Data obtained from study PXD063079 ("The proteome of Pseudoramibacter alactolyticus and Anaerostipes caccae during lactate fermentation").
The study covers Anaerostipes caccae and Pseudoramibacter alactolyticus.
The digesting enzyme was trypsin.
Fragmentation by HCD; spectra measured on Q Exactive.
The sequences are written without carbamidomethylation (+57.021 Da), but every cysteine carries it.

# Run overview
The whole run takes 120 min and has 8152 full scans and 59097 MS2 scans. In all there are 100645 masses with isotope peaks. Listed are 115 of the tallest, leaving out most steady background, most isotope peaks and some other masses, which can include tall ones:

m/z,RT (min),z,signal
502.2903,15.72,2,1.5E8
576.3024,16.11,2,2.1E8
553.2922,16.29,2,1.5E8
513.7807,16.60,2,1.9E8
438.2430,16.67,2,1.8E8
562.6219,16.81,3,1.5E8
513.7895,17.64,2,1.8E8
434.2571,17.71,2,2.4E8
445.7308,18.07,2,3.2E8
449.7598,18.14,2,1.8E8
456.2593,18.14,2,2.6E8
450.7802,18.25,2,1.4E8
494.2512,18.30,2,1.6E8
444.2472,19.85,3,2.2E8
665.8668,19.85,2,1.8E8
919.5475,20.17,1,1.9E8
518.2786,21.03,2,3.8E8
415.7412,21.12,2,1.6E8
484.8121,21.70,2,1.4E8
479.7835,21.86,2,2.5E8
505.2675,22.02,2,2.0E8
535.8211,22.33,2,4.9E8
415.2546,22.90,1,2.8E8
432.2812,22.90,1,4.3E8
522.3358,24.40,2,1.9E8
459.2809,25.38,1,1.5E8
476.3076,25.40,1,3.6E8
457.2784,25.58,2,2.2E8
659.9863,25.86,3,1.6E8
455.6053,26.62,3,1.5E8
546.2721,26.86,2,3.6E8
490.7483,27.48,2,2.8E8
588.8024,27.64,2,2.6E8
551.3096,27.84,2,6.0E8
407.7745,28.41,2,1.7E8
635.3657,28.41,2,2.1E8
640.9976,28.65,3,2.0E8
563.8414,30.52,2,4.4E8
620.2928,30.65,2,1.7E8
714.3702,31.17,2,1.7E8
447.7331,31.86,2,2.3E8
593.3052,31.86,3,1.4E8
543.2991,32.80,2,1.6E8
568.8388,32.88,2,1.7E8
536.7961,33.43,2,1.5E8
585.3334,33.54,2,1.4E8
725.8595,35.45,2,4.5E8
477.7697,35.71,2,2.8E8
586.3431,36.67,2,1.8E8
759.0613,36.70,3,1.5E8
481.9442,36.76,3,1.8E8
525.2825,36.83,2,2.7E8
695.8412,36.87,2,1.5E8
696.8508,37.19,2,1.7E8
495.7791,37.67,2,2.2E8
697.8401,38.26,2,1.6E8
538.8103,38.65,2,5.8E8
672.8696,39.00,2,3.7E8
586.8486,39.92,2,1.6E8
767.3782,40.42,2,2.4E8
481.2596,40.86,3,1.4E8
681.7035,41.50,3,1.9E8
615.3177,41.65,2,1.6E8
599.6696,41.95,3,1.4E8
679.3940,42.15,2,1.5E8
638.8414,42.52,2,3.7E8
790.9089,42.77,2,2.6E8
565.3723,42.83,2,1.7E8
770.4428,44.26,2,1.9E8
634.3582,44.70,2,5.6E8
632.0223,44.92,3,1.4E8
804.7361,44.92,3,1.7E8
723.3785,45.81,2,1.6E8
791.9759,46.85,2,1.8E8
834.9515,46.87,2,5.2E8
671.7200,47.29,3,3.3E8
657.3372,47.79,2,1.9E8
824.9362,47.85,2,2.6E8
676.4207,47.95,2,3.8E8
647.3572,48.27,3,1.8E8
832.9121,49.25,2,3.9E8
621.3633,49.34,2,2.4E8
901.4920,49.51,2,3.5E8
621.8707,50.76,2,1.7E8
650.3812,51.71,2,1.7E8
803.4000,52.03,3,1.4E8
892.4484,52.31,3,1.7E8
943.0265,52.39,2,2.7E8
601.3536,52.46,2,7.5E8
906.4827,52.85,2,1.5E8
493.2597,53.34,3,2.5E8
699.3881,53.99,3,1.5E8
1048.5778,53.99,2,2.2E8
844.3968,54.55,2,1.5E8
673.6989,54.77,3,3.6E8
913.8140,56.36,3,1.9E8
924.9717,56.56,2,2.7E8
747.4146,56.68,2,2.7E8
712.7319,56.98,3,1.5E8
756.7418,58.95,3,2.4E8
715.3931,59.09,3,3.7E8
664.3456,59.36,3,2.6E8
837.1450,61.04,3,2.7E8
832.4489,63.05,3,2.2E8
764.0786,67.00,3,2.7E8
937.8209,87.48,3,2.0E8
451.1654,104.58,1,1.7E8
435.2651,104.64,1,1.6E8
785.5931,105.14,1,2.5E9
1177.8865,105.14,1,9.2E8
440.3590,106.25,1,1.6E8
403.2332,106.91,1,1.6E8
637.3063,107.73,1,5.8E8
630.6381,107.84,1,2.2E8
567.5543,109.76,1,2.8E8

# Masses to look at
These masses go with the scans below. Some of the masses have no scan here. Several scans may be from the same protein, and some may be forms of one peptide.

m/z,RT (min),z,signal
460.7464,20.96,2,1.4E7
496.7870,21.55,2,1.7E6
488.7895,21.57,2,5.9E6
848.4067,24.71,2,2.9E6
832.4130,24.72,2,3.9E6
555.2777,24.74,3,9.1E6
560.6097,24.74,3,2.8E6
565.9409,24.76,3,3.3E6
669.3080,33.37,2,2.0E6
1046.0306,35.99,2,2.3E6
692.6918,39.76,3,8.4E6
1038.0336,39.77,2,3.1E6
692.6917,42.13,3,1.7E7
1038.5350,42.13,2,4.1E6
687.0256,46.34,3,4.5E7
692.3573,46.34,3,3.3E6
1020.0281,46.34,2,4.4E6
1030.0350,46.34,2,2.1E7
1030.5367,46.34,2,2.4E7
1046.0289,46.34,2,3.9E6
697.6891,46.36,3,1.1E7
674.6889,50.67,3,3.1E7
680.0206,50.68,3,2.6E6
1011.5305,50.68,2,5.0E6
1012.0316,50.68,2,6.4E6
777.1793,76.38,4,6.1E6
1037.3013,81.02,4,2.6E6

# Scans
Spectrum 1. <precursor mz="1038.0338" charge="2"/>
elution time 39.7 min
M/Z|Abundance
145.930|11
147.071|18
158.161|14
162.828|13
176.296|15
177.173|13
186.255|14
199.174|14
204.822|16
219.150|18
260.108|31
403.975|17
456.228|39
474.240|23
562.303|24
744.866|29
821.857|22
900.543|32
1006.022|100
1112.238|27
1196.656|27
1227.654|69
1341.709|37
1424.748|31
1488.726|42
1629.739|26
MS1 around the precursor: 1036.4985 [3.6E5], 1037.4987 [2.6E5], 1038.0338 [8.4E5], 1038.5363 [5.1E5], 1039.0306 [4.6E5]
Interpretation: GAMLTIM(ox)NPDDKAGLEAALK (confidence 90%)
From: Electron transfer flavoprotein small subunit (ANACAC_00252, B0M9N0, Anaerostipes caccae)
Fragment assignments: 900.543 (y9), 1227.654 (y12), 1341.709 (y13), 1488.726 (y14), 744.866 (y14++), 260.108 (b3), 474.240 (b5), 456.228 (b5-H2O), 1006.022 (precursor-CH4SO++)

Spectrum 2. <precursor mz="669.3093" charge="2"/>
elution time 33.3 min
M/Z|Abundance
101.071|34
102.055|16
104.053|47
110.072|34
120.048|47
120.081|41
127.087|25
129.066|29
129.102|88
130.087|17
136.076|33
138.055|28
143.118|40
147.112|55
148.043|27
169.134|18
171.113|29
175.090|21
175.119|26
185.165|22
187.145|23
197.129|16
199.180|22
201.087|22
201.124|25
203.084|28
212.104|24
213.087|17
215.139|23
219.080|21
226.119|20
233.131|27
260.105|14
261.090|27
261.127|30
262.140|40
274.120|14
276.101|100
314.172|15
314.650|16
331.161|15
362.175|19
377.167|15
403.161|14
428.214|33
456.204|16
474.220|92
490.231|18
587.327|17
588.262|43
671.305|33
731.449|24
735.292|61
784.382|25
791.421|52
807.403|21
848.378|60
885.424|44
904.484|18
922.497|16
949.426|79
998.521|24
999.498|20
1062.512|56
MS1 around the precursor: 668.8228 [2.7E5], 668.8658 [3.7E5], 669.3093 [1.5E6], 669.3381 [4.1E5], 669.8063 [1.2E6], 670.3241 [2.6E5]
Interpretation: GAM(ox)LTIM(ox)NPDDK (confidence 99%)
From: Electron transfer flavoprotein small subunit (ANACAC_00252, B0M9N0, Anaerostipes caccae)
Fragment assignments: 147.112 (y1), 262.140 (y2), 377.167 (y3), 474.220 (y4), 588.262 (y5), 735.292 (y6), 848.378 (y7), 949.426 (y8), 1062.512 (y9), 129.066 (b2), 276.101 (b3), 490.231 (b5), 129.102 (y1-H2O), 130.087 (y1-NH3), 456.204 (y4-H2O), 784.382 (y7-CH4SO), 885.424 (y8-CH4SO), 212.104 (b3-CH4SO), 101.071 (a2), 362.175 (internal M(ox)LT), 104.053 (M immonium)

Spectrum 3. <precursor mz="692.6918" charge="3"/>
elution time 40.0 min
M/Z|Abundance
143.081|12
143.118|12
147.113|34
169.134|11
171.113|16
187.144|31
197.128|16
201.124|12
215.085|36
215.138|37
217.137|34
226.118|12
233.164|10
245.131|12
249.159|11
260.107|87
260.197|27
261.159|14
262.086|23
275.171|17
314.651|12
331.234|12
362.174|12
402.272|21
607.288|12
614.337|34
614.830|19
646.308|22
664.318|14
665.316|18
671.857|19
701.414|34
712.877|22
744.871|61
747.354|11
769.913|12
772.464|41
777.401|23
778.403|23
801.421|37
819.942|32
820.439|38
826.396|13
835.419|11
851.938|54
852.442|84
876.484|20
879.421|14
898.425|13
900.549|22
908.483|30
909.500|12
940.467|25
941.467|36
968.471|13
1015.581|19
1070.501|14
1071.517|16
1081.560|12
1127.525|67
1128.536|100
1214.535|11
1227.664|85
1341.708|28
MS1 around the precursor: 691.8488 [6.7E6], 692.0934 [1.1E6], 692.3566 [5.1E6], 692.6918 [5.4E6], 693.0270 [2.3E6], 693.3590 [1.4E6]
Interpretation: GAMLTIM(ox)NPDDKAGLEAALK selected as M+1 (confidence 99%)
From: Electron transfer flavoprotein small subunit (ANACAC_00252, B0M9N0, Anaerostipes caccae)
Fragment assignments: 147.113 (y1), 260.197 (y2), 331.234 (y3), 402.272 (y4), 701.414 (y7), 772.464 (y8), 900.549 (y9), 1015.581 (y10), 1227.664 (y12), 614.337 (y12++), 1341.708 (y13), 744.871 (y14++), 801.421 (y15++), 851.938 (y16++), 908.483 (y17++), 260.107 (b3), 712.877 (y14-CH4SO++), 819.942 (y16-CH4SO++), 876.484 (y17-CH4SO++), 362.174 (internal TIM(ox)), 820.439 (y16-CH4SO++ 13C), 852.442 (y16++ 13C)

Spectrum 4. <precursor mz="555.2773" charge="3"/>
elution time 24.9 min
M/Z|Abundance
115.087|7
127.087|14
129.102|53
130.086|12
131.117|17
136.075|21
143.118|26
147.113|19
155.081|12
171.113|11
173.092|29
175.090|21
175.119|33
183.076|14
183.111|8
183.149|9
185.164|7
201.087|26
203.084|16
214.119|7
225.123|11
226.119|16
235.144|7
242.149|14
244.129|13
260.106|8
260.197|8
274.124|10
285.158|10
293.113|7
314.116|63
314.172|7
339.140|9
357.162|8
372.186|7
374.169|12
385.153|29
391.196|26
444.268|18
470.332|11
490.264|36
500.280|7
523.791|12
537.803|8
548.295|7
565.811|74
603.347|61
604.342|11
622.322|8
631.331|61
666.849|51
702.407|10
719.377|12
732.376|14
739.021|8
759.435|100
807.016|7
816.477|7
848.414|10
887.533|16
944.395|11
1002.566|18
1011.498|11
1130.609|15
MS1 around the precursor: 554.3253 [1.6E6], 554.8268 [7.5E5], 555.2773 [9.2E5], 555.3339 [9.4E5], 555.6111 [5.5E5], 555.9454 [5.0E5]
Interpretation: EAMAMGADKGVLVTDR (confidence 99%)
From: Electron transfer flavoprotein small subunit (ANACAC_00252, B0M9N0, Anaerostipes caccae)
Fragment assignments: 175.119 (y1), 391.196 (y3), 490.264 (y4), 603.347 (y5), 702.407 (y6), 759.435 (y7), 887.533 (y8), 444.268 (y8++), 1002.566 (y9), 1130.609 (y11), 565.811 (y11++), 631.331 (y12++), 666.849 (y13++), 732.376 (y14++), 201.087 (b2), 374.169 (y3-NH3), 622.322 (y12-H2O++), 183.076 (b2-H2O), 314.116 (b3-H2O), 385.153 (b4-H2O), 944.395 (b10-H2O), 173.092 (a2), 175.090 (internal AM-CO), 203.084 (internal AM), 244.129 (internal DK), 260.106 (internal AMG), 274.124 (internal AMA), 372.186 (internal GADK)

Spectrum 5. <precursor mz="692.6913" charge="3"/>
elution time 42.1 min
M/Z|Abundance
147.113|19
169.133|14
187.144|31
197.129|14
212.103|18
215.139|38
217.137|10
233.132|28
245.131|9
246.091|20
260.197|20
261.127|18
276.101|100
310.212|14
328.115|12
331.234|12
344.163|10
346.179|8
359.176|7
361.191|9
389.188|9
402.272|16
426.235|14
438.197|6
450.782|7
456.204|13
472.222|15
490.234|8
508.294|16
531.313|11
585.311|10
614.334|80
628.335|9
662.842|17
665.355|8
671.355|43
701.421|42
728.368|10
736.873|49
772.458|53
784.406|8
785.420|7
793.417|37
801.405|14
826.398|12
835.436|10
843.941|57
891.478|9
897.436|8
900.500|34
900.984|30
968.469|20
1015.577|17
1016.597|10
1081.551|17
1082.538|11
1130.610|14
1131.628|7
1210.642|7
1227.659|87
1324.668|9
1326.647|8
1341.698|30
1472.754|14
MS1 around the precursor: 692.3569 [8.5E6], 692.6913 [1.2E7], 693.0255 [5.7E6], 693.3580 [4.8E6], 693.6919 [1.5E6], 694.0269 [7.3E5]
Interpretation: GAM(ox)LTIMNPDDKAGLEAALK selected as M+1 (confidence 99%)
From: Electron transfer flavoprotein small subunit (ANACAC_00252, B0M9N0, Anaerostipes caccae)
Fragment assignments: 147.113 (y1), 260.197 (y2), 331.234 (y3), 402.272 (y4), 531.313 (y5), 701.421 (y7), 772.458 (y8), 450.782 (y9++), 1015.577 (y10), 508.294 (y10++), 1130.610 (y11), 1227.659 (y12), 614.334 (y12++), 1341.698 (y13), 671.355 (y13++), 1472.754 (y14), 736.873 (y14++), 793.417 (y15++), 843.941 (y16++), 276.101 (b3), 389.188 (b4), 490.234 (b5), 1210.642 (y12-NH3), 1324.668 (y13-NH3), 662.842 (y13-NH3++), 728.368 (y14-NH3++), 784.406 (y15-H2O++), 835.436 (y16-NH3++), 891.478 (y17-H2O++), 212.103 (b3-CH4SO), 426.235 (b5-CH4SO), 472.222 (b5-H2O), 585.311 (b6-H2O), 361.191 (a4), 187.144 (internal LT-CO), 197.129 (internal LT-H2O), 215.139 (internal LT), 217.137 (internal IM-CO), 233.132 (internal M(ox)L-CO), 245.131 (internal IM), 246.091 (internal MN), 261.127 (internal M(ox)L), 328.115 (internal PDD), 346.179 (internal TIM), 359.176 (internal IMN)

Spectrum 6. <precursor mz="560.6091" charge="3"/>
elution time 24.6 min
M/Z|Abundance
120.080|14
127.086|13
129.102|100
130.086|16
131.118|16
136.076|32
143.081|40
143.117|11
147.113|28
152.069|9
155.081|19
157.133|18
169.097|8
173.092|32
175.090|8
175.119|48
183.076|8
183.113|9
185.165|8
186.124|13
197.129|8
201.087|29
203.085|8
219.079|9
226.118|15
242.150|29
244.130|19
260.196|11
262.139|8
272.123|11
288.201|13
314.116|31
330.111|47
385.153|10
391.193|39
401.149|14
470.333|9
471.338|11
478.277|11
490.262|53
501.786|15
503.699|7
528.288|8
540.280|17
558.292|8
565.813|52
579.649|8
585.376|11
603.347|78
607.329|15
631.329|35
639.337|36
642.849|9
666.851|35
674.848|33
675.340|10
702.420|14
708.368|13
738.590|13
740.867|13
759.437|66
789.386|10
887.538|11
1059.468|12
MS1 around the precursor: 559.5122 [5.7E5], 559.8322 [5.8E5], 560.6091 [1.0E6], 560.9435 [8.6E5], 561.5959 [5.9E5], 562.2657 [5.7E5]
Against scan 4, the neutral mass is about 16.00 Da heavier. Recurring here: that scan's y4, y5, y6, y7, y8, y11++, y12++ and y13++.
Interpretation: EAM(ox)AMGADKGVLVTDR (confidence 70%); else EAMAM(ox)GADKGVLVTDR (confidence 25%)
These differ only in where the modification sits.
From: Electron transfer flavoprotein small subunit (ANACAC_00252, B0M9N0, Anaerostipes caccae)
Fragment assignments (top candidate): 175.119 (y1), 391.193 (y3), 490.262 (y4), 603.347 (y5), 702.420 (y6), 759.437 (y7), 887.538 (y8), 501.786 (y9++), 565.813 (y11++), 631.329 (y12++), 666.851 (y13++), 201.087 (b2), 183.076 (b2-H2O), 330.111 (b3-H2O), 401.149 (b4-H2O), 1059.468 (b11-H2O), 173.092 (a2), 175.090 (internal AM-CO), 186.124 (internal KG), 203.085 (internal AM), 219.079 (internal AM(ox)), 244.130 (internal DK)

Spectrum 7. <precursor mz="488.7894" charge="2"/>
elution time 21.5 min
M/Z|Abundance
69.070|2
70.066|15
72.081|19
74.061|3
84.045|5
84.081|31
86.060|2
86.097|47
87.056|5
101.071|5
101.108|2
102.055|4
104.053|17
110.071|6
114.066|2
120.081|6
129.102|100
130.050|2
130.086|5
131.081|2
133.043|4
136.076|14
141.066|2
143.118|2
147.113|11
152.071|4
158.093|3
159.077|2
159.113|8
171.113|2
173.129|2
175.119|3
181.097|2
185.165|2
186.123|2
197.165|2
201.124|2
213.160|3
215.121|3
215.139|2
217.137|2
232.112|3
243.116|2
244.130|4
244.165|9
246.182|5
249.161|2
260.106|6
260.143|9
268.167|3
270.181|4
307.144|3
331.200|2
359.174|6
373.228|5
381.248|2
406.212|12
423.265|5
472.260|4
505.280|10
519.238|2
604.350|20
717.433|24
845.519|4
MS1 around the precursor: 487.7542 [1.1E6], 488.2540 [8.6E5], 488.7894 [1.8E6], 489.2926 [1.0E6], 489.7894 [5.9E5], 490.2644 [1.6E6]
Interpretation: MKIVVCVK (confidence 99%)
From: Electron transfer flavoprotein small subunit (ANACAC_00252, B0M9N0, Anaerostipes caccae)
Fragment assignments: 147.113 (y1), 246.182 (y2), 406.212 (y3), 505.280 (y4), 604.350 (y5), 717.433 (y6), 423.265 (y7++), 260.143 (b2), 373.228 (b3), 129.102 (y1-H2O), 130.086 (y1-NH3), 243.116 (b2-NH3), 359.174 (internal VVC), 472.260 (internal IVVC), 72.081 (V immonium), 84.081 (K-NH3 immonium), 86.097 (L/I immonium), 101.108 (K immonium), 104.053 (M immonium), 133.043 (C(cam) immonium)

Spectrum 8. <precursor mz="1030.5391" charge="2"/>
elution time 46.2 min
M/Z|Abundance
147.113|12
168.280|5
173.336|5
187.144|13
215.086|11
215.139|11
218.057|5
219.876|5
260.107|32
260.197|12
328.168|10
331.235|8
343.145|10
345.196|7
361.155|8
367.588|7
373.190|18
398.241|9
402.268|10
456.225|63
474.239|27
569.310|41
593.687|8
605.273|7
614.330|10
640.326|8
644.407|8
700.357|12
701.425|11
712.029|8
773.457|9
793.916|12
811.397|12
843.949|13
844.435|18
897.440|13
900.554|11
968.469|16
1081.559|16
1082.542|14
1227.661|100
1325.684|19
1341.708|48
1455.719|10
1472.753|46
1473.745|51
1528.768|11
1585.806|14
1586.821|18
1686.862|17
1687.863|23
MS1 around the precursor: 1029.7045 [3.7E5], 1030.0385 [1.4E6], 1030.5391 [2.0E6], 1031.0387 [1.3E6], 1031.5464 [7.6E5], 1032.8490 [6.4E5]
Interpretation: GAMLTIMNPDDKAGLEAALK selected as M+1 (confidence 99%)
From: Electron transfer flavoprotein small subunit (ANACAC_00252, B0M9N0, Anaerostipes caccae)
Fragment assignments: 147.113 (y1), 260.197 (y2), 331.235 (y3), 402.268 (y4), 644.407 (y6), 701.425 (y7), 900.554 (y9), 1227.661 (y12), 614.330 (y12++), 1341.708 (y13), 1472.753 (y14), 1585.806 (y15), 1686.862 (y16), 843.949 (y16++), 260.107 (b3), 373.190 (b4), 474.239 (b5), 1528.768 (b15), 1455.719 (y14-NH3), 456.225 (b5-H2O), 569.310 (b6-H2O), 700.357 (b7-H2O), 345.196 (a4), 187.144 (internal LT-CO), 215.139 (internal LT), 343.145 (internal MNP), 1473.745 (y14 13C), 1586.821 (y15 13C), 1687.863 (y16 13C)

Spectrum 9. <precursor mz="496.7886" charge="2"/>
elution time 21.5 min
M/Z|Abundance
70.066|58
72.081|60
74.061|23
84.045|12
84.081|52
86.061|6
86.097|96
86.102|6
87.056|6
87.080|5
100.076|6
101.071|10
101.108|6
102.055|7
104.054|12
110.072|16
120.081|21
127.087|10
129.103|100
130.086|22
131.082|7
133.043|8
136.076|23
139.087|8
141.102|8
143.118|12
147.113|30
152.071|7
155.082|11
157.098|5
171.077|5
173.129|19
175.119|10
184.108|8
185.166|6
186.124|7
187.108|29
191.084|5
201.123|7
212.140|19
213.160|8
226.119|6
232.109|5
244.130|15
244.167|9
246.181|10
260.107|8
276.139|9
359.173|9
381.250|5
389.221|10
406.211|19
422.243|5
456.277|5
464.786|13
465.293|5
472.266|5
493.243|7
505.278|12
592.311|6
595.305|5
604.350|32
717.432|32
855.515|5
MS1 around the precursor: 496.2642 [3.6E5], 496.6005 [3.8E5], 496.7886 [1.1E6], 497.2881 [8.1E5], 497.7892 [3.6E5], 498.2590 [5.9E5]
Compared with scan 7, the neutral mass is about 16.00 Da heavier. The peaks in common include that scan's y1, y2, y3, y4, y5 and y6. Moved by the same mass: that scan's b2 to 276.139, b3 to 389.221.
Interpretation: M(ox)KIVVCVK (confidence 99%)
From: Electron transfer flavoprotein small subunit (ANACAC_00252, B0M9N0, Anaerostipes caccae)
Fragment assignments: 147.113 (y1), 246.181 (y2), 406.211 (y3), 505.278 (y4), 604.350 (y5), 717.432 (y6), 276.139 (b2), 389.221 (b3), 129.103 (y1-H2O), 130.086 (y1-NH3), 212.140 (b2-CH4SO), 464.786 (precursor-CH4SO++), 359.173 (internal VVC), 72.081 (V immonium), 84.081 (K-NH3 immonium), 86.097 (L/I immonium), 101.108 (K immonium), 104.054 (M immonium), 133.043 (C(cam) immonium)

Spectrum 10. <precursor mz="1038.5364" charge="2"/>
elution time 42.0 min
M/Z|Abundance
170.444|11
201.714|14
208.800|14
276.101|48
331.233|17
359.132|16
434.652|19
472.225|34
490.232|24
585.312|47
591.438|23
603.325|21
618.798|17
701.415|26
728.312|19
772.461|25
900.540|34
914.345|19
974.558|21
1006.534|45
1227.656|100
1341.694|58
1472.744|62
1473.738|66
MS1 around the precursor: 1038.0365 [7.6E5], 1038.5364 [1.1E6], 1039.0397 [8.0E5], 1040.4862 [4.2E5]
Interpretation: GAM(ox)LTIMNPDDKAGLEAALK selected as M+1 (confidence 90%)
From: Electron transfer flavoprotein small subunit (ANACAC_00252, B0M9N0, Anaerostipes caccae)
Fragment assignments: 331.233 (y3), 701.415 (y7), 772.461 (y8), 900.540 (y9), 1227.656 (y12), 1341.694 (y13), 1472.744 (y14), 276.101 (b3), 490.232 (b5), 603.325 (b6), 472.225 (b5-H2O), 585.312 (b6-H2O), 1473.738 (y14 13C)

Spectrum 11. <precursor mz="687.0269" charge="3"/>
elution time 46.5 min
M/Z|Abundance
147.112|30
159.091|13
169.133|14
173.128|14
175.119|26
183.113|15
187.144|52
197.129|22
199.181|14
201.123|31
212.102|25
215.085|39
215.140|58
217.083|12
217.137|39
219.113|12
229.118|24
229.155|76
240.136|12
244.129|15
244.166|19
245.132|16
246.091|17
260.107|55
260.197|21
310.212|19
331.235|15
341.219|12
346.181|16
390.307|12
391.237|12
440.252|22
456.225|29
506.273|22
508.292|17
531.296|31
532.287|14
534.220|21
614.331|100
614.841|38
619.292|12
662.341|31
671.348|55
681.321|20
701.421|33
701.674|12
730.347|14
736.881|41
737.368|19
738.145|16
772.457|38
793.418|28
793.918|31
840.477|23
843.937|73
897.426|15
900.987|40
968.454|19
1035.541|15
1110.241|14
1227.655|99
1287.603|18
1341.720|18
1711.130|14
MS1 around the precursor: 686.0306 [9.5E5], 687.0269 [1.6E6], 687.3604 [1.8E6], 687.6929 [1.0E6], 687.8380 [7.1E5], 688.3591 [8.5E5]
Compared with scan 1, this peptide measures about 15.99 Da lighter. Recurring here: scan 1's b3, y12 and y13. Moved by the same mass, divided by the ion's charge: scan 1's y14++ to 736.881.
Interpretation: GAMLTIMNPDDKAGLEAALK (confidence 99%)
From: Electron transfer flavoprotein small subunit (ANACAC_00252, B0M9N0, Anaerostipes caccae)
Fragment assignments: 147.112 (y1), 260.197 (y2), 331.235 (y3), 701.421 (y7), 772.457 (y8), 508.292 (y10++), 1227.655 (y12), 614.331 (y12++), 1341.720 (y13), 671.348 (y13++), 736.881 (y14++), 793.418 (y15++), 843.937 (y16++), 260.107 (b3), 1287.603 (b12), 662.341 (y13-H2O++), 456.225 (b5-H2O), 346.181 (internal MLT), 793.918 (y15++ 13C)

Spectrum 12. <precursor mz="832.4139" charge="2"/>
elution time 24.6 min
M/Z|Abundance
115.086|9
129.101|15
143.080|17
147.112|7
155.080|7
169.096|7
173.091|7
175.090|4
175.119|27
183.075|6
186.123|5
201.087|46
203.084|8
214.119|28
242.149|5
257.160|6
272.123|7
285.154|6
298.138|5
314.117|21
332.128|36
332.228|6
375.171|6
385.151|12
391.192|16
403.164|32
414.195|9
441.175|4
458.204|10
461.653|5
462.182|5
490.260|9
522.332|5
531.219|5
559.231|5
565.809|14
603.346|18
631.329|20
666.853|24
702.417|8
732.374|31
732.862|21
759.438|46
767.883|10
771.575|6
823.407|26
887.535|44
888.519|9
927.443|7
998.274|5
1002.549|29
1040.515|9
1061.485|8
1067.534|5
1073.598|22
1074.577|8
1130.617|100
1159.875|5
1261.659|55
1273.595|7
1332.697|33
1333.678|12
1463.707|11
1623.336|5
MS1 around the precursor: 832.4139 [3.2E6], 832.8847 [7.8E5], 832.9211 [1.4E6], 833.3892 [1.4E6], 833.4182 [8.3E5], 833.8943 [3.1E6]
Same neutral mass as scan 4, in a different charge state and at about the same time. Recurring here: scan 4's y7, y8, y9, y11, y11++, y12++, y13++ and y14++.
Interpretation: EAMAMGADKGVLVTDR (confidence 99%)
From: Electron transfer flavoprotein small subunit (ANACAC_00252, B0M9N0, Anaerostipes caccae)
Fragment assignments: 175.119 (y1), 391.192 (y3), 490.260 (y4), 603.346 (y5), 702.417 (y6), 759.438 (y7), 887.535 (y8), 1002.549 (y9), 1073.598 (y10), 1130.617 (y11), 565.809 (y11++), 1261.659 (y12), 631.329 (y12++), 1332.697 (y13), 666.853 (y13++), 732.374 (y14++), 767.883 (y15++), 201.087 (b2), 332.128 (b3), 403.164 (b4), 1061.485 (b11), 183.075 (b2-H2O), 314.117 (b3-H2O), 385.151 (b4-H2O), 173.091 (a2), 375.171 (a4), 823.407 (precursor-H2O++), 175.090 (internal AM-CO), 186.123 (internal KG), 203.084 (internal AM)

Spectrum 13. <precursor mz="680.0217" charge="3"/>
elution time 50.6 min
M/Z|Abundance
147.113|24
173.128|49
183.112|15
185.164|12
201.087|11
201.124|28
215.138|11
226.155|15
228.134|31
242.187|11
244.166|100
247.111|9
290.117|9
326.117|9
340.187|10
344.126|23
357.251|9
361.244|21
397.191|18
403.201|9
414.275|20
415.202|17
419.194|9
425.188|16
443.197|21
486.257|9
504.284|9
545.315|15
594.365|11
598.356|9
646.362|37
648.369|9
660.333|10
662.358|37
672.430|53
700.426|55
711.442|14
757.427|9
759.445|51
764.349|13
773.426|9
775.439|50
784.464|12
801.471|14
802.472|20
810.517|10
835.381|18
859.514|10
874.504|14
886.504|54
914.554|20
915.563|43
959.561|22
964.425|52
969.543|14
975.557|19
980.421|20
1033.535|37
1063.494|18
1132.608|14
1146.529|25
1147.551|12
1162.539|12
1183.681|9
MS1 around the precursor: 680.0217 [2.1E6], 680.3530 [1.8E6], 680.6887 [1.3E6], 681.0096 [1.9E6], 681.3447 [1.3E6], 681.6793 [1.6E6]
Interpretation: LKDEYDAEVTVLTM(ox)GLPK (confidence 99%)
From: Electron transfer flavoprotein small subunit (ANACAC_00252, B0M9N0, Anaerostipes caccae)
Fragment assignments: 147.113 (y1), 244.166 (y2), 357.251 (y3), 414.275 (y4), 662.358 (y6), 775.439 (y7), 874.504 (y8), 975.557 (y9), 242.187 (b2), 486.257 (b4), 764.349 (b6), 835.381 (b7), 964.425 (b8), 1063.494 (b9), 226.155 (y2-H2O), 598.356 (y6-CH4SO), 711.442 (y7-CH4SO), 757.427 (y7-H2O), 340.187 (b3-NH3), 1146.529 (b10-H2O), 415.202 (internal M(ox)GLP), 419.194 (internal LTM(ox)G)
Probable co-eluting peptide: GGIVM(ox)WPLEITK (2+), giving 228.134 (b3), 361.244 (y3), 700.426 (y6), 886.504 (y7), 1033.535 (y8), 1132.608 (y9)

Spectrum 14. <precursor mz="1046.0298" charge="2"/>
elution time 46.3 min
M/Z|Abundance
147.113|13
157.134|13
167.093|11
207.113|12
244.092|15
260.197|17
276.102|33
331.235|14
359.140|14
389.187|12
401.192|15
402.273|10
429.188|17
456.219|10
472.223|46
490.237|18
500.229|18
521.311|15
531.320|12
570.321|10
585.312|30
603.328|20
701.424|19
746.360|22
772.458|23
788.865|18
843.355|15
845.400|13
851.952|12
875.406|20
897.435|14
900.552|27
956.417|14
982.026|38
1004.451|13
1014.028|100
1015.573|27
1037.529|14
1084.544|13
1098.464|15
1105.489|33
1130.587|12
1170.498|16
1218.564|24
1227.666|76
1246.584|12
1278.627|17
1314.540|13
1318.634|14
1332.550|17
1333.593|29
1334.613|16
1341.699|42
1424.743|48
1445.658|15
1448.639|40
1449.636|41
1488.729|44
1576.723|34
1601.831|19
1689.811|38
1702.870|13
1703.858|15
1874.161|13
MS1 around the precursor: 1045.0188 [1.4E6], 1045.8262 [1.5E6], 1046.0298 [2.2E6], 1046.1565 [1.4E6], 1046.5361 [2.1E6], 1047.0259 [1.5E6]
Compared with scan 1, the neutral mass is about 15.99 Da heavier. Shared peaks include that scan's y9, y12, y13 and y14. Moved by the same mass: that scan's b3 to 276.102, b5 to 490.237.
Interpretation: GAM(ox)LTIM(ox)NPDDKAGLEAALK (confidence 99%)
From: Electron transfer flavoprotein small subunit (ANACAC_00252, B0M9N0, Anaerostipes caccae)
Fragment assignments: 147.113 (y1), 260.197 (y2), 331.235 (y3), 402.273 (y4), 531.320 (y5), 701.424 (y7), 772.458 (y8), 900.552 (y9), 1015.573 (y10), 1130.587 (y11), 1227.666 (y12), 1341.699 (y13), 1488.729 (y14), 1601.831 (y15), 1702.870 (y16), 851.952 (y16++), 276.102 (b3), 389.187 (b4), 490.237 (b5), 603.328 (b6), 1689.811 (b16), 845.400 (b16++), 1424.743 (y14-CH4SO), 472.223 (b5-H2O), 585.312 (b6-H2O), 1014.028 (precursor-CH4SO++), 1037.529 (precursor-NH3++), 359.140 (internal M(ox)NP)

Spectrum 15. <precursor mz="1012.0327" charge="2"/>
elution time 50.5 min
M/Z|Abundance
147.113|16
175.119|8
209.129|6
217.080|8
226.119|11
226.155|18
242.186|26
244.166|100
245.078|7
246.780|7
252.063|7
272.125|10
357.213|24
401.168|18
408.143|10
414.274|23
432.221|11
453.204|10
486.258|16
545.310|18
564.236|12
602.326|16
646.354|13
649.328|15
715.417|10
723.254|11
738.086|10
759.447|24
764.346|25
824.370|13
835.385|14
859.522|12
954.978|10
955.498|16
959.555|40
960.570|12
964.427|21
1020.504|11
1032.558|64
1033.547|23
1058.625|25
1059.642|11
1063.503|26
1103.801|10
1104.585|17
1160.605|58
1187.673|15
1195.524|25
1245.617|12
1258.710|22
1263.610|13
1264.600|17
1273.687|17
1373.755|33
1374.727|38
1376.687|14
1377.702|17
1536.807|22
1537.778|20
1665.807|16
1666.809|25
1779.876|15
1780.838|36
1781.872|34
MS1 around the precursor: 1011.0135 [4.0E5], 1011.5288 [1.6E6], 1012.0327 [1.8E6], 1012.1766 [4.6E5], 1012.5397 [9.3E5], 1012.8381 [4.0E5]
Interpretation: LKDEYDAEVTVLTMGLPK selected as M+1 (confidence 99%)
From: Electron transfer flavoprotein small subunit (ANACAC_00252, B0M9N0, Anaerostipes caccae)
Fragment assignments: 147.113 (y1), 244.166 (y2), 414.274 (y4), 545.310 (y5), 646.354 (y6), 759.447 (y7), 959.555 (y9), 1058.625 (y10), 1187.673 (y11), 1258.710 (y12), 1373.755 (y13), 1536.807 (y14), 1780.838 (y16), 954.978 (y17++), 242.186 (b2), 357.213 (b3), 486.258 (b4), 649.328 (b5), 764.346 (b6), 835.385 (b7), 964.427 (b8), 1063.503 (b9), 1263.610 (b11), 1376.687 (b12), 1665.807 (b15), 226.155 (y2-H2O), 1245.617 (b11-H2O), 217.080 (internal DE-CO), 245.078 (internal DE), 408.143 (internal DEY), 1377.702 (b12 13C), 1666.809 (b15 13C)

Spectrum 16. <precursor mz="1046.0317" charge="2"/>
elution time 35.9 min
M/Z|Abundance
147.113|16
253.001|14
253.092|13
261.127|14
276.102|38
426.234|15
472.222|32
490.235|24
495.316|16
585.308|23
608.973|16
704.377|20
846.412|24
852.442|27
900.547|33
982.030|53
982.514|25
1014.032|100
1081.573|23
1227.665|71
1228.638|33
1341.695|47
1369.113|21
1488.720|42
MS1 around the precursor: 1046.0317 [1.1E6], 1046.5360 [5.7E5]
Same precursor as scan 14, but 10 min earlier. Recurring here: scan 14's b3, b5, y1, y9, y12, y13 and y14.
Interpretation: GAM(ox)LTIM(ox)NPDDKAGLEAALK (confidence 90%)
From: Electron transfer flavoprotein small subunit (ANACAC_00252, B0M9N0, Anaerostipes caccae)
Fragment assignments: 147.113 (y1), 900.547 (y9), 1227.665 (y12), 1341.695 (y13), 1488.720 (y14), 276.102 (b3), 490.235 (b5), 426.234 (b5-CH4SO), 472.222 (b5-H2O), 585.308 (b6-H2O), 1014.032 (precursor-CH4SO++), 261.127 (internal M(ox)L)

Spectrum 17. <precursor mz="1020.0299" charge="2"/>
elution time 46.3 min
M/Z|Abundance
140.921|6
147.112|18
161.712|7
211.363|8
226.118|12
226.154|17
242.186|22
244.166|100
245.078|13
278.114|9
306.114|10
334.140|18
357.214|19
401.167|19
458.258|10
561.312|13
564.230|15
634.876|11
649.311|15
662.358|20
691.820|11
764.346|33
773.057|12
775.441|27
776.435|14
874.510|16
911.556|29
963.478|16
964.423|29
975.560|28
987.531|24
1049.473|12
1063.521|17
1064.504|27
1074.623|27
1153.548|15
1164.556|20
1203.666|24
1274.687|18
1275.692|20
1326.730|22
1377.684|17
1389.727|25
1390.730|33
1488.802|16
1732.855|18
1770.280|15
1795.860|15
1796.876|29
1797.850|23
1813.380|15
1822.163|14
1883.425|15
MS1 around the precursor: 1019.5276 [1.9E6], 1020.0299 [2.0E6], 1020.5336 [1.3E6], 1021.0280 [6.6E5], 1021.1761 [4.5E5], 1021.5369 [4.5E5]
Interpretation: LKDEYDAEVTVLTM(ox)GLPK selected as M+1 (confidence 99%)
From: Electron transfer flavoprotein small subunit (ANACAC_00252, B0M9N0, Anaerostipes caccae)
Fragment assignments: 147.112 (y1), 244.166 (y2), 561.312 (y5), 662.358 (y6), 775.441 (y7), 874.510 (y8), 975.560 (y9), 1074.623 (y10), 1203.666 (y11), 1274.687 (y12), 1389.727 (y13), 1796.876 (y16), 242.186 (b2), 357.214 (b3), 649.311 (b5), 764.346 (b6), 964.423 (b8), 1164.556 (b10), 226.154 (y2-H2O), 911.556 (y9-CH4SO), 1488.802 (y14-CH4SO), 1732.855 (y16-CH4SO), 987.531 (precursor-CH4SO++), 245.078 (internal DE), 306.114 (internal TM(ox)G), 1275.692 (y12 13C), 1390.730 (y13 13C)

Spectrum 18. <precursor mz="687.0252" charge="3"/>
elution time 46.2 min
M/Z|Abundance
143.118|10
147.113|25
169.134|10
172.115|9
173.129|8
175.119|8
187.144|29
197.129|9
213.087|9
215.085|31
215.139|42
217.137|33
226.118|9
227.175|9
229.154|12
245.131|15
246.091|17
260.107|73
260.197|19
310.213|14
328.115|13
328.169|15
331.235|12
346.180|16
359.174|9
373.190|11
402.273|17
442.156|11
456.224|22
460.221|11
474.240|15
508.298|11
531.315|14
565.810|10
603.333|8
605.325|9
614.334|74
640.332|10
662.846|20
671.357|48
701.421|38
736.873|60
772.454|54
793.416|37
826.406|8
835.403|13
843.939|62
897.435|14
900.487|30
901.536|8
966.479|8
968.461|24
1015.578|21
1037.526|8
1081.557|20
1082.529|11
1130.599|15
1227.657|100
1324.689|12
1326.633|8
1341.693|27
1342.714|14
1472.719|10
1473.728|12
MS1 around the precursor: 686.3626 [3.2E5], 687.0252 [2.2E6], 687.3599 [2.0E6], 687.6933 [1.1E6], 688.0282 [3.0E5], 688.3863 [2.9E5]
The same precursor as scan 11 and at about the same time. Shared peaks include scan 11's y10++, y12, y12++, y13, y13++, y14++, y15++ and y16++.
Interpretation: GAMLTIMNPDDKAGLEAALK (confidence 99%)
From: Electron transfer flavoprotein small subunit (ANACAC_00252, B0M9N0, Anaerostipes caccae)
Fragment assignments: 147.113 (y1), 260.197 (y2), 331.235 (y3), 402.273 (y4), 531.315 (y5), 701.421 (y7), 772.454 (y8), 1015.578 (y10), 508.298 (y10++), 1130.599 (y11), 565.810 (y11++), 1227.657 (y12), 614.334 (y12++), 1341.693 (y13), 671.357 (y13++), 1472.719 (y14), 736.873 (y14++), 793.416 (y15++), 843.939 (y16++), 900.487 (y17++), 260.107 (b3), 373.190 (b4), 474.240 (b5), 605.325 (y12-H2O++), 1324.689 (y13-NH3), 662.846 (y13-NH3++), 456.224 (b5-H2O), 187.144 (internal LT-CO), 197.129 (internal LT-H2O), 213.087 (internal PD), 215.139 (internal LT), 217.137 (internal ML-CO), 245.131 (internal ML), 246.091 (internal MN), 328.115 (internal PDD), 328.169 (internal MLT-H2O), 346.180 (internal MLT), 359.174 (internal IMN), 442.156 (internal NPDD), 460.221 (internal TIMN), 1473.728 (y14 13C)

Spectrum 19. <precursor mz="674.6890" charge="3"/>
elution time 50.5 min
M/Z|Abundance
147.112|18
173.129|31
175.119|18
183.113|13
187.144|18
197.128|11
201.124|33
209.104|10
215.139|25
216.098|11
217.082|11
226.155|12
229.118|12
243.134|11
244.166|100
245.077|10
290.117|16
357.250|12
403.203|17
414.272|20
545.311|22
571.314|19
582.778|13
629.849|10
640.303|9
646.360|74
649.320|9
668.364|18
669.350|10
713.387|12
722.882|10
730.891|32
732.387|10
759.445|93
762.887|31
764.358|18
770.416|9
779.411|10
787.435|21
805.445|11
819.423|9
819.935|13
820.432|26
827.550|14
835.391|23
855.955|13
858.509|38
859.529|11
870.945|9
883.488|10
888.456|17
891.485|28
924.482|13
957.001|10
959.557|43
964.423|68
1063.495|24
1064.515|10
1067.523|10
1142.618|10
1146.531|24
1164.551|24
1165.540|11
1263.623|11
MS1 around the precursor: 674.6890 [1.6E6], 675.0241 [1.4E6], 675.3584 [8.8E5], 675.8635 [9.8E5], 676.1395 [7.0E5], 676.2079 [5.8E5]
Relative to scan 13, this peptide measures about 16.00 Da lighter. Recurring here: scan 13's b6, b7, b8, b9, y1, y2, y3 and y4. Moved by the same mass: that scan's y6 to 646.360, y7 to 759.445, y8 to 858.509, y9 to 959.557.
Interpretation: LKDEYDAEVTVLTMGLPK (confidence 99%)
From: Electron transfer flavoprotein small subunit (ANACAC_00252, B0M9N0, Anaerostipes caccae)
Fragment assignments: 147.112 (y1), 244.166 (y2), 357.250 (y3), 414.272 (y4), 545.311 (y5), 646.360 (y6), 759.445 (y7), 858.509 (y8), 959.557 (y9), 629.849 (y12++), 649.320 (b5), 764.358 (b6), 835.391 (b7), 964.423 (b8), 1063.495 (b9), 1164.551 (b10), 582.778 (b10++), 1263.623 (b11), 226.155 (y2-H2O), 1146.531 (b10-H2O), 173.129 (internal VT-CO), 183.113 (internal VT-H2O), 187.144 (internal LT-CO), 197.128 (internal LT-H2O), 201.124 (internal VT), 215.139 (internal LT), 217.082 (internal DE-CO), 229.118 (internal EV), 245.077 (internal DE), 290.117 (internal TMG), 403.203 (internal LTMG)

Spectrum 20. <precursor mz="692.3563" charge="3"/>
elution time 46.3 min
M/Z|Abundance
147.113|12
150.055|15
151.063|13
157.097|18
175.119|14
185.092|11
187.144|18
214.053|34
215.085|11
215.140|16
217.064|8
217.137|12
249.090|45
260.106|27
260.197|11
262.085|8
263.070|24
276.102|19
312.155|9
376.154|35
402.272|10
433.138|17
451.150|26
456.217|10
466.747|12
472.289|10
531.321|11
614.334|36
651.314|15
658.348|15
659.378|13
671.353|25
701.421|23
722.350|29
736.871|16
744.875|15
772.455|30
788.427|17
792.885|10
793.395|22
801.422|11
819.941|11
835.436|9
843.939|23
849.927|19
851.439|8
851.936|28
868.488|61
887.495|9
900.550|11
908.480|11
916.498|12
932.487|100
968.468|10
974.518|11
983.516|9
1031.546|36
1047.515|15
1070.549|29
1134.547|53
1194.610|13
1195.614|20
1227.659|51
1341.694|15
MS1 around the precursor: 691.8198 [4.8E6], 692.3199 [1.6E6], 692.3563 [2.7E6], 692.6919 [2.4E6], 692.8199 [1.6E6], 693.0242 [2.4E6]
Same neutral mass as scan 1, at another charge, but 7 min later. Recurring here: scan 1's b3, y9, y12, y13 and y14++.
Interpretation: GAMLTIM(ox)NPDDKAGLEAALK (confidence 98%)
From: Electron transfer flavoprotein small subunit (ANACAC_00252, B0M9N0, Anaerostipes caccae)
Fragment assignments: 147.113 (y1), 260.197 (y2), 402.272 (y4), 531.321 (y5), 701.421 (y7), 772.455 (y8), 900.550 (y9), 1227.659 (y12), 614.334 (y12++), 1341.694 (y13), 671.353 (y13++), 744.875 (y14++), 801.422 (y15++), 851.936 (y16++), 908.480 (y17++), 260.106 (b3), 819.941 (y16-CH4SO++)
Probable co-eluting peptide: TM(ox)SDPIADM(ox)LTR (2+), giving 175.119 (y1), 249.090 (b2), 451.150 (b4), 651.314 (y5), 722.350 (y6), 835.436 (y7), 932.487 (y8), 1047.515 (y9), 1134.547 (y10)

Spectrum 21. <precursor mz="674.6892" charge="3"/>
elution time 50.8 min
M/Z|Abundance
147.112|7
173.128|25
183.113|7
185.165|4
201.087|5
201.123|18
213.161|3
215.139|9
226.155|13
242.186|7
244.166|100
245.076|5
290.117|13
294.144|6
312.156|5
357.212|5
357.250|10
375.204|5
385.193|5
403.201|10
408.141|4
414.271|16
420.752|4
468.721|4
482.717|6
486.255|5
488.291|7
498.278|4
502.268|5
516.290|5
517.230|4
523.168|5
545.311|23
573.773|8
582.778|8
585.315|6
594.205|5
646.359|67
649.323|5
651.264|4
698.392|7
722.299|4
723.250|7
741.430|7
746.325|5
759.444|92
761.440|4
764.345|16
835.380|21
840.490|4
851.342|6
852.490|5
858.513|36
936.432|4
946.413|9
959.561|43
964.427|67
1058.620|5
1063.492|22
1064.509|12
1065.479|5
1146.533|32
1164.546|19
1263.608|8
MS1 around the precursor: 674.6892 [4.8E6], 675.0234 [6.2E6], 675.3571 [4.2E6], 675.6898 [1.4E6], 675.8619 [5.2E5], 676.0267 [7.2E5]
Same precursor as scan 19 and at about the same time. Shared peaks include that scan's y2, y3, y4, y5, y6, y7, y8 and y9.
Interpretation: LKDEYDAEVTVLTMGLPK (confidence 99%)
From: Electron transfer flavoprotein small subunit (ANACAC_00252, B0M9N0, Anaerostipes caccae)
Fragment assignments: 147.112 (y1), 244.166 (y2), 357.250 (y3), 414.271 (y4), 545.311 (y5), 646.359 (y6), 759.444 (y7), 858.513 (y8), 959.561 (y9), 1058.620 (y10), 242.186 (b2), 357.212 (b3), 486.255 (b4), 649.323 (b5), 764.345 (b6), 835.380 (b7), 964.427 (b8), 482.717 (b8++), 1063.492 (b9), 1164.546 (b10), 582.778 (b10++), 1263.608 (b11), 226.155 (y2-H2O), 741.430 (y7-H2O), 420.752 (y8-H2O++), 946.413 (b8-H2O), 1146.533 (b10-H2O), 573.773 (b10-H2O++), 936.432 (a8), 173.128 (internal VT-CO), 183.113 (internal VT-H2O), 185.165 (internal VL-CO), 201.087 (internal AE), 201.123 (internal VT), 213.161 (internal VL), 215.139 (internal LT), 245.076 (internal DE), 290.117 (internal TMG), 403.201 (internal LTMG), 408.141 (internal DEY), 523.168 (internal DEYD)

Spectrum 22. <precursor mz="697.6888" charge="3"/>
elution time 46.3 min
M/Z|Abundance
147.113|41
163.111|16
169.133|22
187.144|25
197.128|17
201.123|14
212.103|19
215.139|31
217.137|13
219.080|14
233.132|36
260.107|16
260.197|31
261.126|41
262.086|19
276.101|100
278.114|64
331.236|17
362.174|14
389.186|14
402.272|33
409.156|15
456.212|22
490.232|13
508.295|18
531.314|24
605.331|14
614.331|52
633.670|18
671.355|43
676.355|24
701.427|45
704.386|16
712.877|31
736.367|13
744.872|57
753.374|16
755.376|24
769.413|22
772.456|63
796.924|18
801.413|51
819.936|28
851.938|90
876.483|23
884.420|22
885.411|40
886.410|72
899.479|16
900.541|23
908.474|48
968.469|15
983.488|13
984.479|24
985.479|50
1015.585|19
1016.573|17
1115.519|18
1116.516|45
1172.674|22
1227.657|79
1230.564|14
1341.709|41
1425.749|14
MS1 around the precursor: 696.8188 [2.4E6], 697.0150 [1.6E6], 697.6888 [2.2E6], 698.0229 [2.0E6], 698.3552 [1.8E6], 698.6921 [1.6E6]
The same neutral mass as scan 14, in a different charge state and at about the same time. The peaks in common include that scan's y5, y7, y8, y9, y10, y12, y13 and y16++.
Interpretation: GAM(ox)LTIM(ox)NPDDKAGLEAALK (confidence 99%)
From: Electron transfer flavoprotein small subunit (ANACAC_00252, B0M9N0, Anaerostipes caccae)
Fragment assignments: 147.113 (y1), 260.197 (y2), 331.236 (y3), 402.272 (y4), 531.314 (y5), 701.427 (y7), 772.456 (y8), 900.541 (y9), 1015.585 (y10), 508.295 (y10++), 1227.657 (y12), 614.331 (y12++), 1341.709 (y13), 671.355 (y13++), 744.872 (y14++), 801.413 (y15++), 851.938 (y16++), 908.474 (y17++), 276.101 (b3), 389.186 (b4), 490.232 (b5), 605.331 (y12-H2O++), 712.877 (y14-CH4SO++), 736.367 (y14-NH3++), 769.413 (y15-CH4SO++), 819.936 (y16-CH4SO++), 876.483 (y17-CH4SO++), 899.479 (y17-H2O++), 212.103 (b3-CH4SO), 676.355 (precursor-CH4SO+++), 187.144 (internal LT-CO), 197.128 (internal LT-H2O), 215.139 (internal LT), 219.080 (internal AM(ox)), 233.132 (internal M(ox)L-CO), 261.126 (internal M(ox)L), 262.086 (internal M(ox)N), 362.174 (internal M(ox)LT), 456.212 (internal PDDK)

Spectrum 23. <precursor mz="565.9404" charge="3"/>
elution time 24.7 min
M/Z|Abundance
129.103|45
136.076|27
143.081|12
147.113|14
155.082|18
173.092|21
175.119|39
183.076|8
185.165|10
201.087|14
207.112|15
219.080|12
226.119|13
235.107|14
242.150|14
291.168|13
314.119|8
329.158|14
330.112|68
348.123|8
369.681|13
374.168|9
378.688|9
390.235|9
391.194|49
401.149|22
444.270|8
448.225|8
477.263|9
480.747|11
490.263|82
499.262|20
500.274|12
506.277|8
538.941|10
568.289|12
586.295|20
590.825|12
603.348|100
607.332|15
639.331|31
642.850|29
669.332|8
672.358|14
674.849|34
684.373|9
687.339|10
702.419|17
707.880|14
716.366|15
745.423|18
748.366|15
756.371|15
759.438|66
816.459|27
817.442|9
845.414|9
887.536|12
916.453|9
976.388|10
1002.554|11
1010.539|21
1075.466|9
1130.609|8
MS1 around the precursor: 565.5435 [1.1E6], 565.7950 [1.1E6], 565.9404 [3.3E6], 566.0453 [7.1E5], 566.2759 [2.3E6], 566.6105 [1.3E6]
Against scan 12, this peptide measures about 31.99 Da heavier. Recurring here: that scan's y3, y4, y5, y6, y7, y8, y9 and y11. Shifted by that mass, divided by the ion's charge: that scan's y14++ to 748.366.
Interpretation: EAM(ox)AM(ox)GADKGVLVTDR (confidence 99%)
From: Electron transfer flavoprotein small subunit (ANACAC_00252, B0M9N0, Anaerostipes caccae)
Fragment assignments: 175.119 (y1), 391.194 (y3), 490.263 (y4), 603.348 (y5), 702.419 (y6), 759.438 (y7), 887.536 (y8), 444.270 (y8++), 1002.554 (y9), 1130.609 (y11), 639.331 (y12++), 674.849 (y13++), 748.366 (y14++), 201.087 (b2), 348.123 (b3), 374.168 (y3-NH3), 607.332 (y12-CH4SO++), 642.850 (y13-CH4SO++), 716.366 (y14-CH4SO++), 183.076 (b2-H2O), 330.112 (b3-H2O), 401.149 (b4-H2O), 976.388 (b10-H2O), 1075.466 (b11-H2O), 173.092 (a2), 219.080 (internal AM(ox))

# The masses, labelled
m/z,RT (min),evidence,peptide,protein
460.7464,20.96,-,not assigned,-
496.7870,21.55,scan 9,M(ox)KIVVCVK,Electron transfer flavoprotein small subunit (B0M9N0)
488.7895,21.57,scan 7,MKIVVCVK,Electron transfer flavoprotein small subunit (B0M9N0)
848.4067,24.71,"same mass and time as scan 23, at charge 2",EAM(ox)AM(ox)GADKGVLVTDR,Electron transfer flavoprotein small subunit (B0M9N0)
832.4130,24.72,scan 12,EAMAMGADKGVLVTDR,Electron transfer flavoprotein small subunit (B0M9N0)
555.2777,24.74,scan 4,EAMAMGADKGVLVTDR,Electron transfer flavoprotein small subunit (B0M9N0)
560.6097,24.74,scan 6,EAM(ox)AMGADKGVLVTDR (site uncertain),Electron transfer flavoprotein small subunit (B0M9N0)
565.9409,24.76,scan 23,EAM(ox)AM(ox)GADKGVLVTDR,Electron transfer flavoprotein small subunit (B0M9N0)
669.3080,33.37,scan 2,GAM(ox)LTIM(ox)NPDDK,Electron transfer flavoprotein small subunit (B0M9N0)
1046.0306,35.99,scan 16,GAM(ox)LTIM(ox)NPDDKAGLEAALK,Electron transfer flavoprotein small subunit (B0M9N0)
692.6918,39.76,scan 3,GAMLTIM(ox)NPDDKAGLEAALK selected as M+1,Electron transfer flavoprotein small subunit (B0M9N0)
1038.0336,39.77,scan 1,GAMLTIM(ox)NPDDKAGLEAALK,Electron transfer flavoprotein small subunit (B0M9N0)
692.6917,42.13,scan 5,GAM(ox)LTIMNPDDKAGLEAALK selected as M+1,Electron transfer flavoprotein small subunit (B0M9N0)
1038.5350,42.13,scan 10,GAM(ox)LTIMNPDDKAGLEAALK selected as M+1,Electron transfer flavoprotein small subunit (B0M9N0)
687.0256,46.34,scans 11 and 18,GAMLTIMNPDDKAGLEAALK,Electron transfer flavoprotein small subunit (B0M9N0)
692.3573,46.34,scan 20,GAMLTIM(ox)NPDDKAGLEAALK,Electron transfer flavoprotein small subunit (B0M9N0)
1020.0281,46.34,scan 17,LKDEYDAEVTVLTM(ox)GLPK selected as M+1,Electron transfer flavoprotein small subunit (B0M9N0)
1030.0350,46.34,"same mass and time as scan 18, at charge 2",GAMLTIMNPDDKAGLEAALK,Electron transfer flavoprotein small subunit (B0M9N0)
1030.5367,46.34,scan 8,GAMLTIMNPDDKAGLEAALK selected as M+1,Electron transfer flavoprotein small subunit (B0M9N0)
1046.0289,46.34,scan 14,GAM(ox)LTIM(ox)NPDDKAGLEAALK,Electron transfer flavoprotein small subunit (B0M9N0)
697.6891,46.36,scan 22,GAM(ox)LTIM(ox)NPDDKAGLEAALK,Electron transfer flavoprotein small subunit (B0M9N0)
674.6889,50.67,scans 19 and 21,LKDEYDAEVTVLTMGLPK,Electron transfer flavoprotein small subunit (B0M9N0)
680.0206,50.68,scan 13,LKDEYDAEVTVLTM(ox)GLPK,Electron transfer flavoprotein small subunit (B0M9N0)
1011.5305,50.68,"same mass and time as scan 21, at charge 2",LKDEYDAEVTVLTMGLPK,Electron transfer flavoprotein small subunit (B0M9N0)
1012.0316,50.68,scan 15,LKDEYDAEVTVLTMGLPK selected as M+1,Electron transfer flavoprotein small subunit (B0M9N0)
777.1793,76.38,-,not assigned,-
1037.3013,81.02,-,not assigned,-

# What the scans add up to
- Scans 1, 2, 3, 4, 5, 6, 7, 8, 9, 10, 11, 12, 13, 14, 15, 16, 17, 18, 19, 20, 21, 22 and 23: 5 peptides of Electron transfer flavoprotein small subunit (ANACAC_00252, B0M9N0, Anaerostipes caccae). These scans cover residues 1-8, 28-65 and 72-87 of its 260 residues.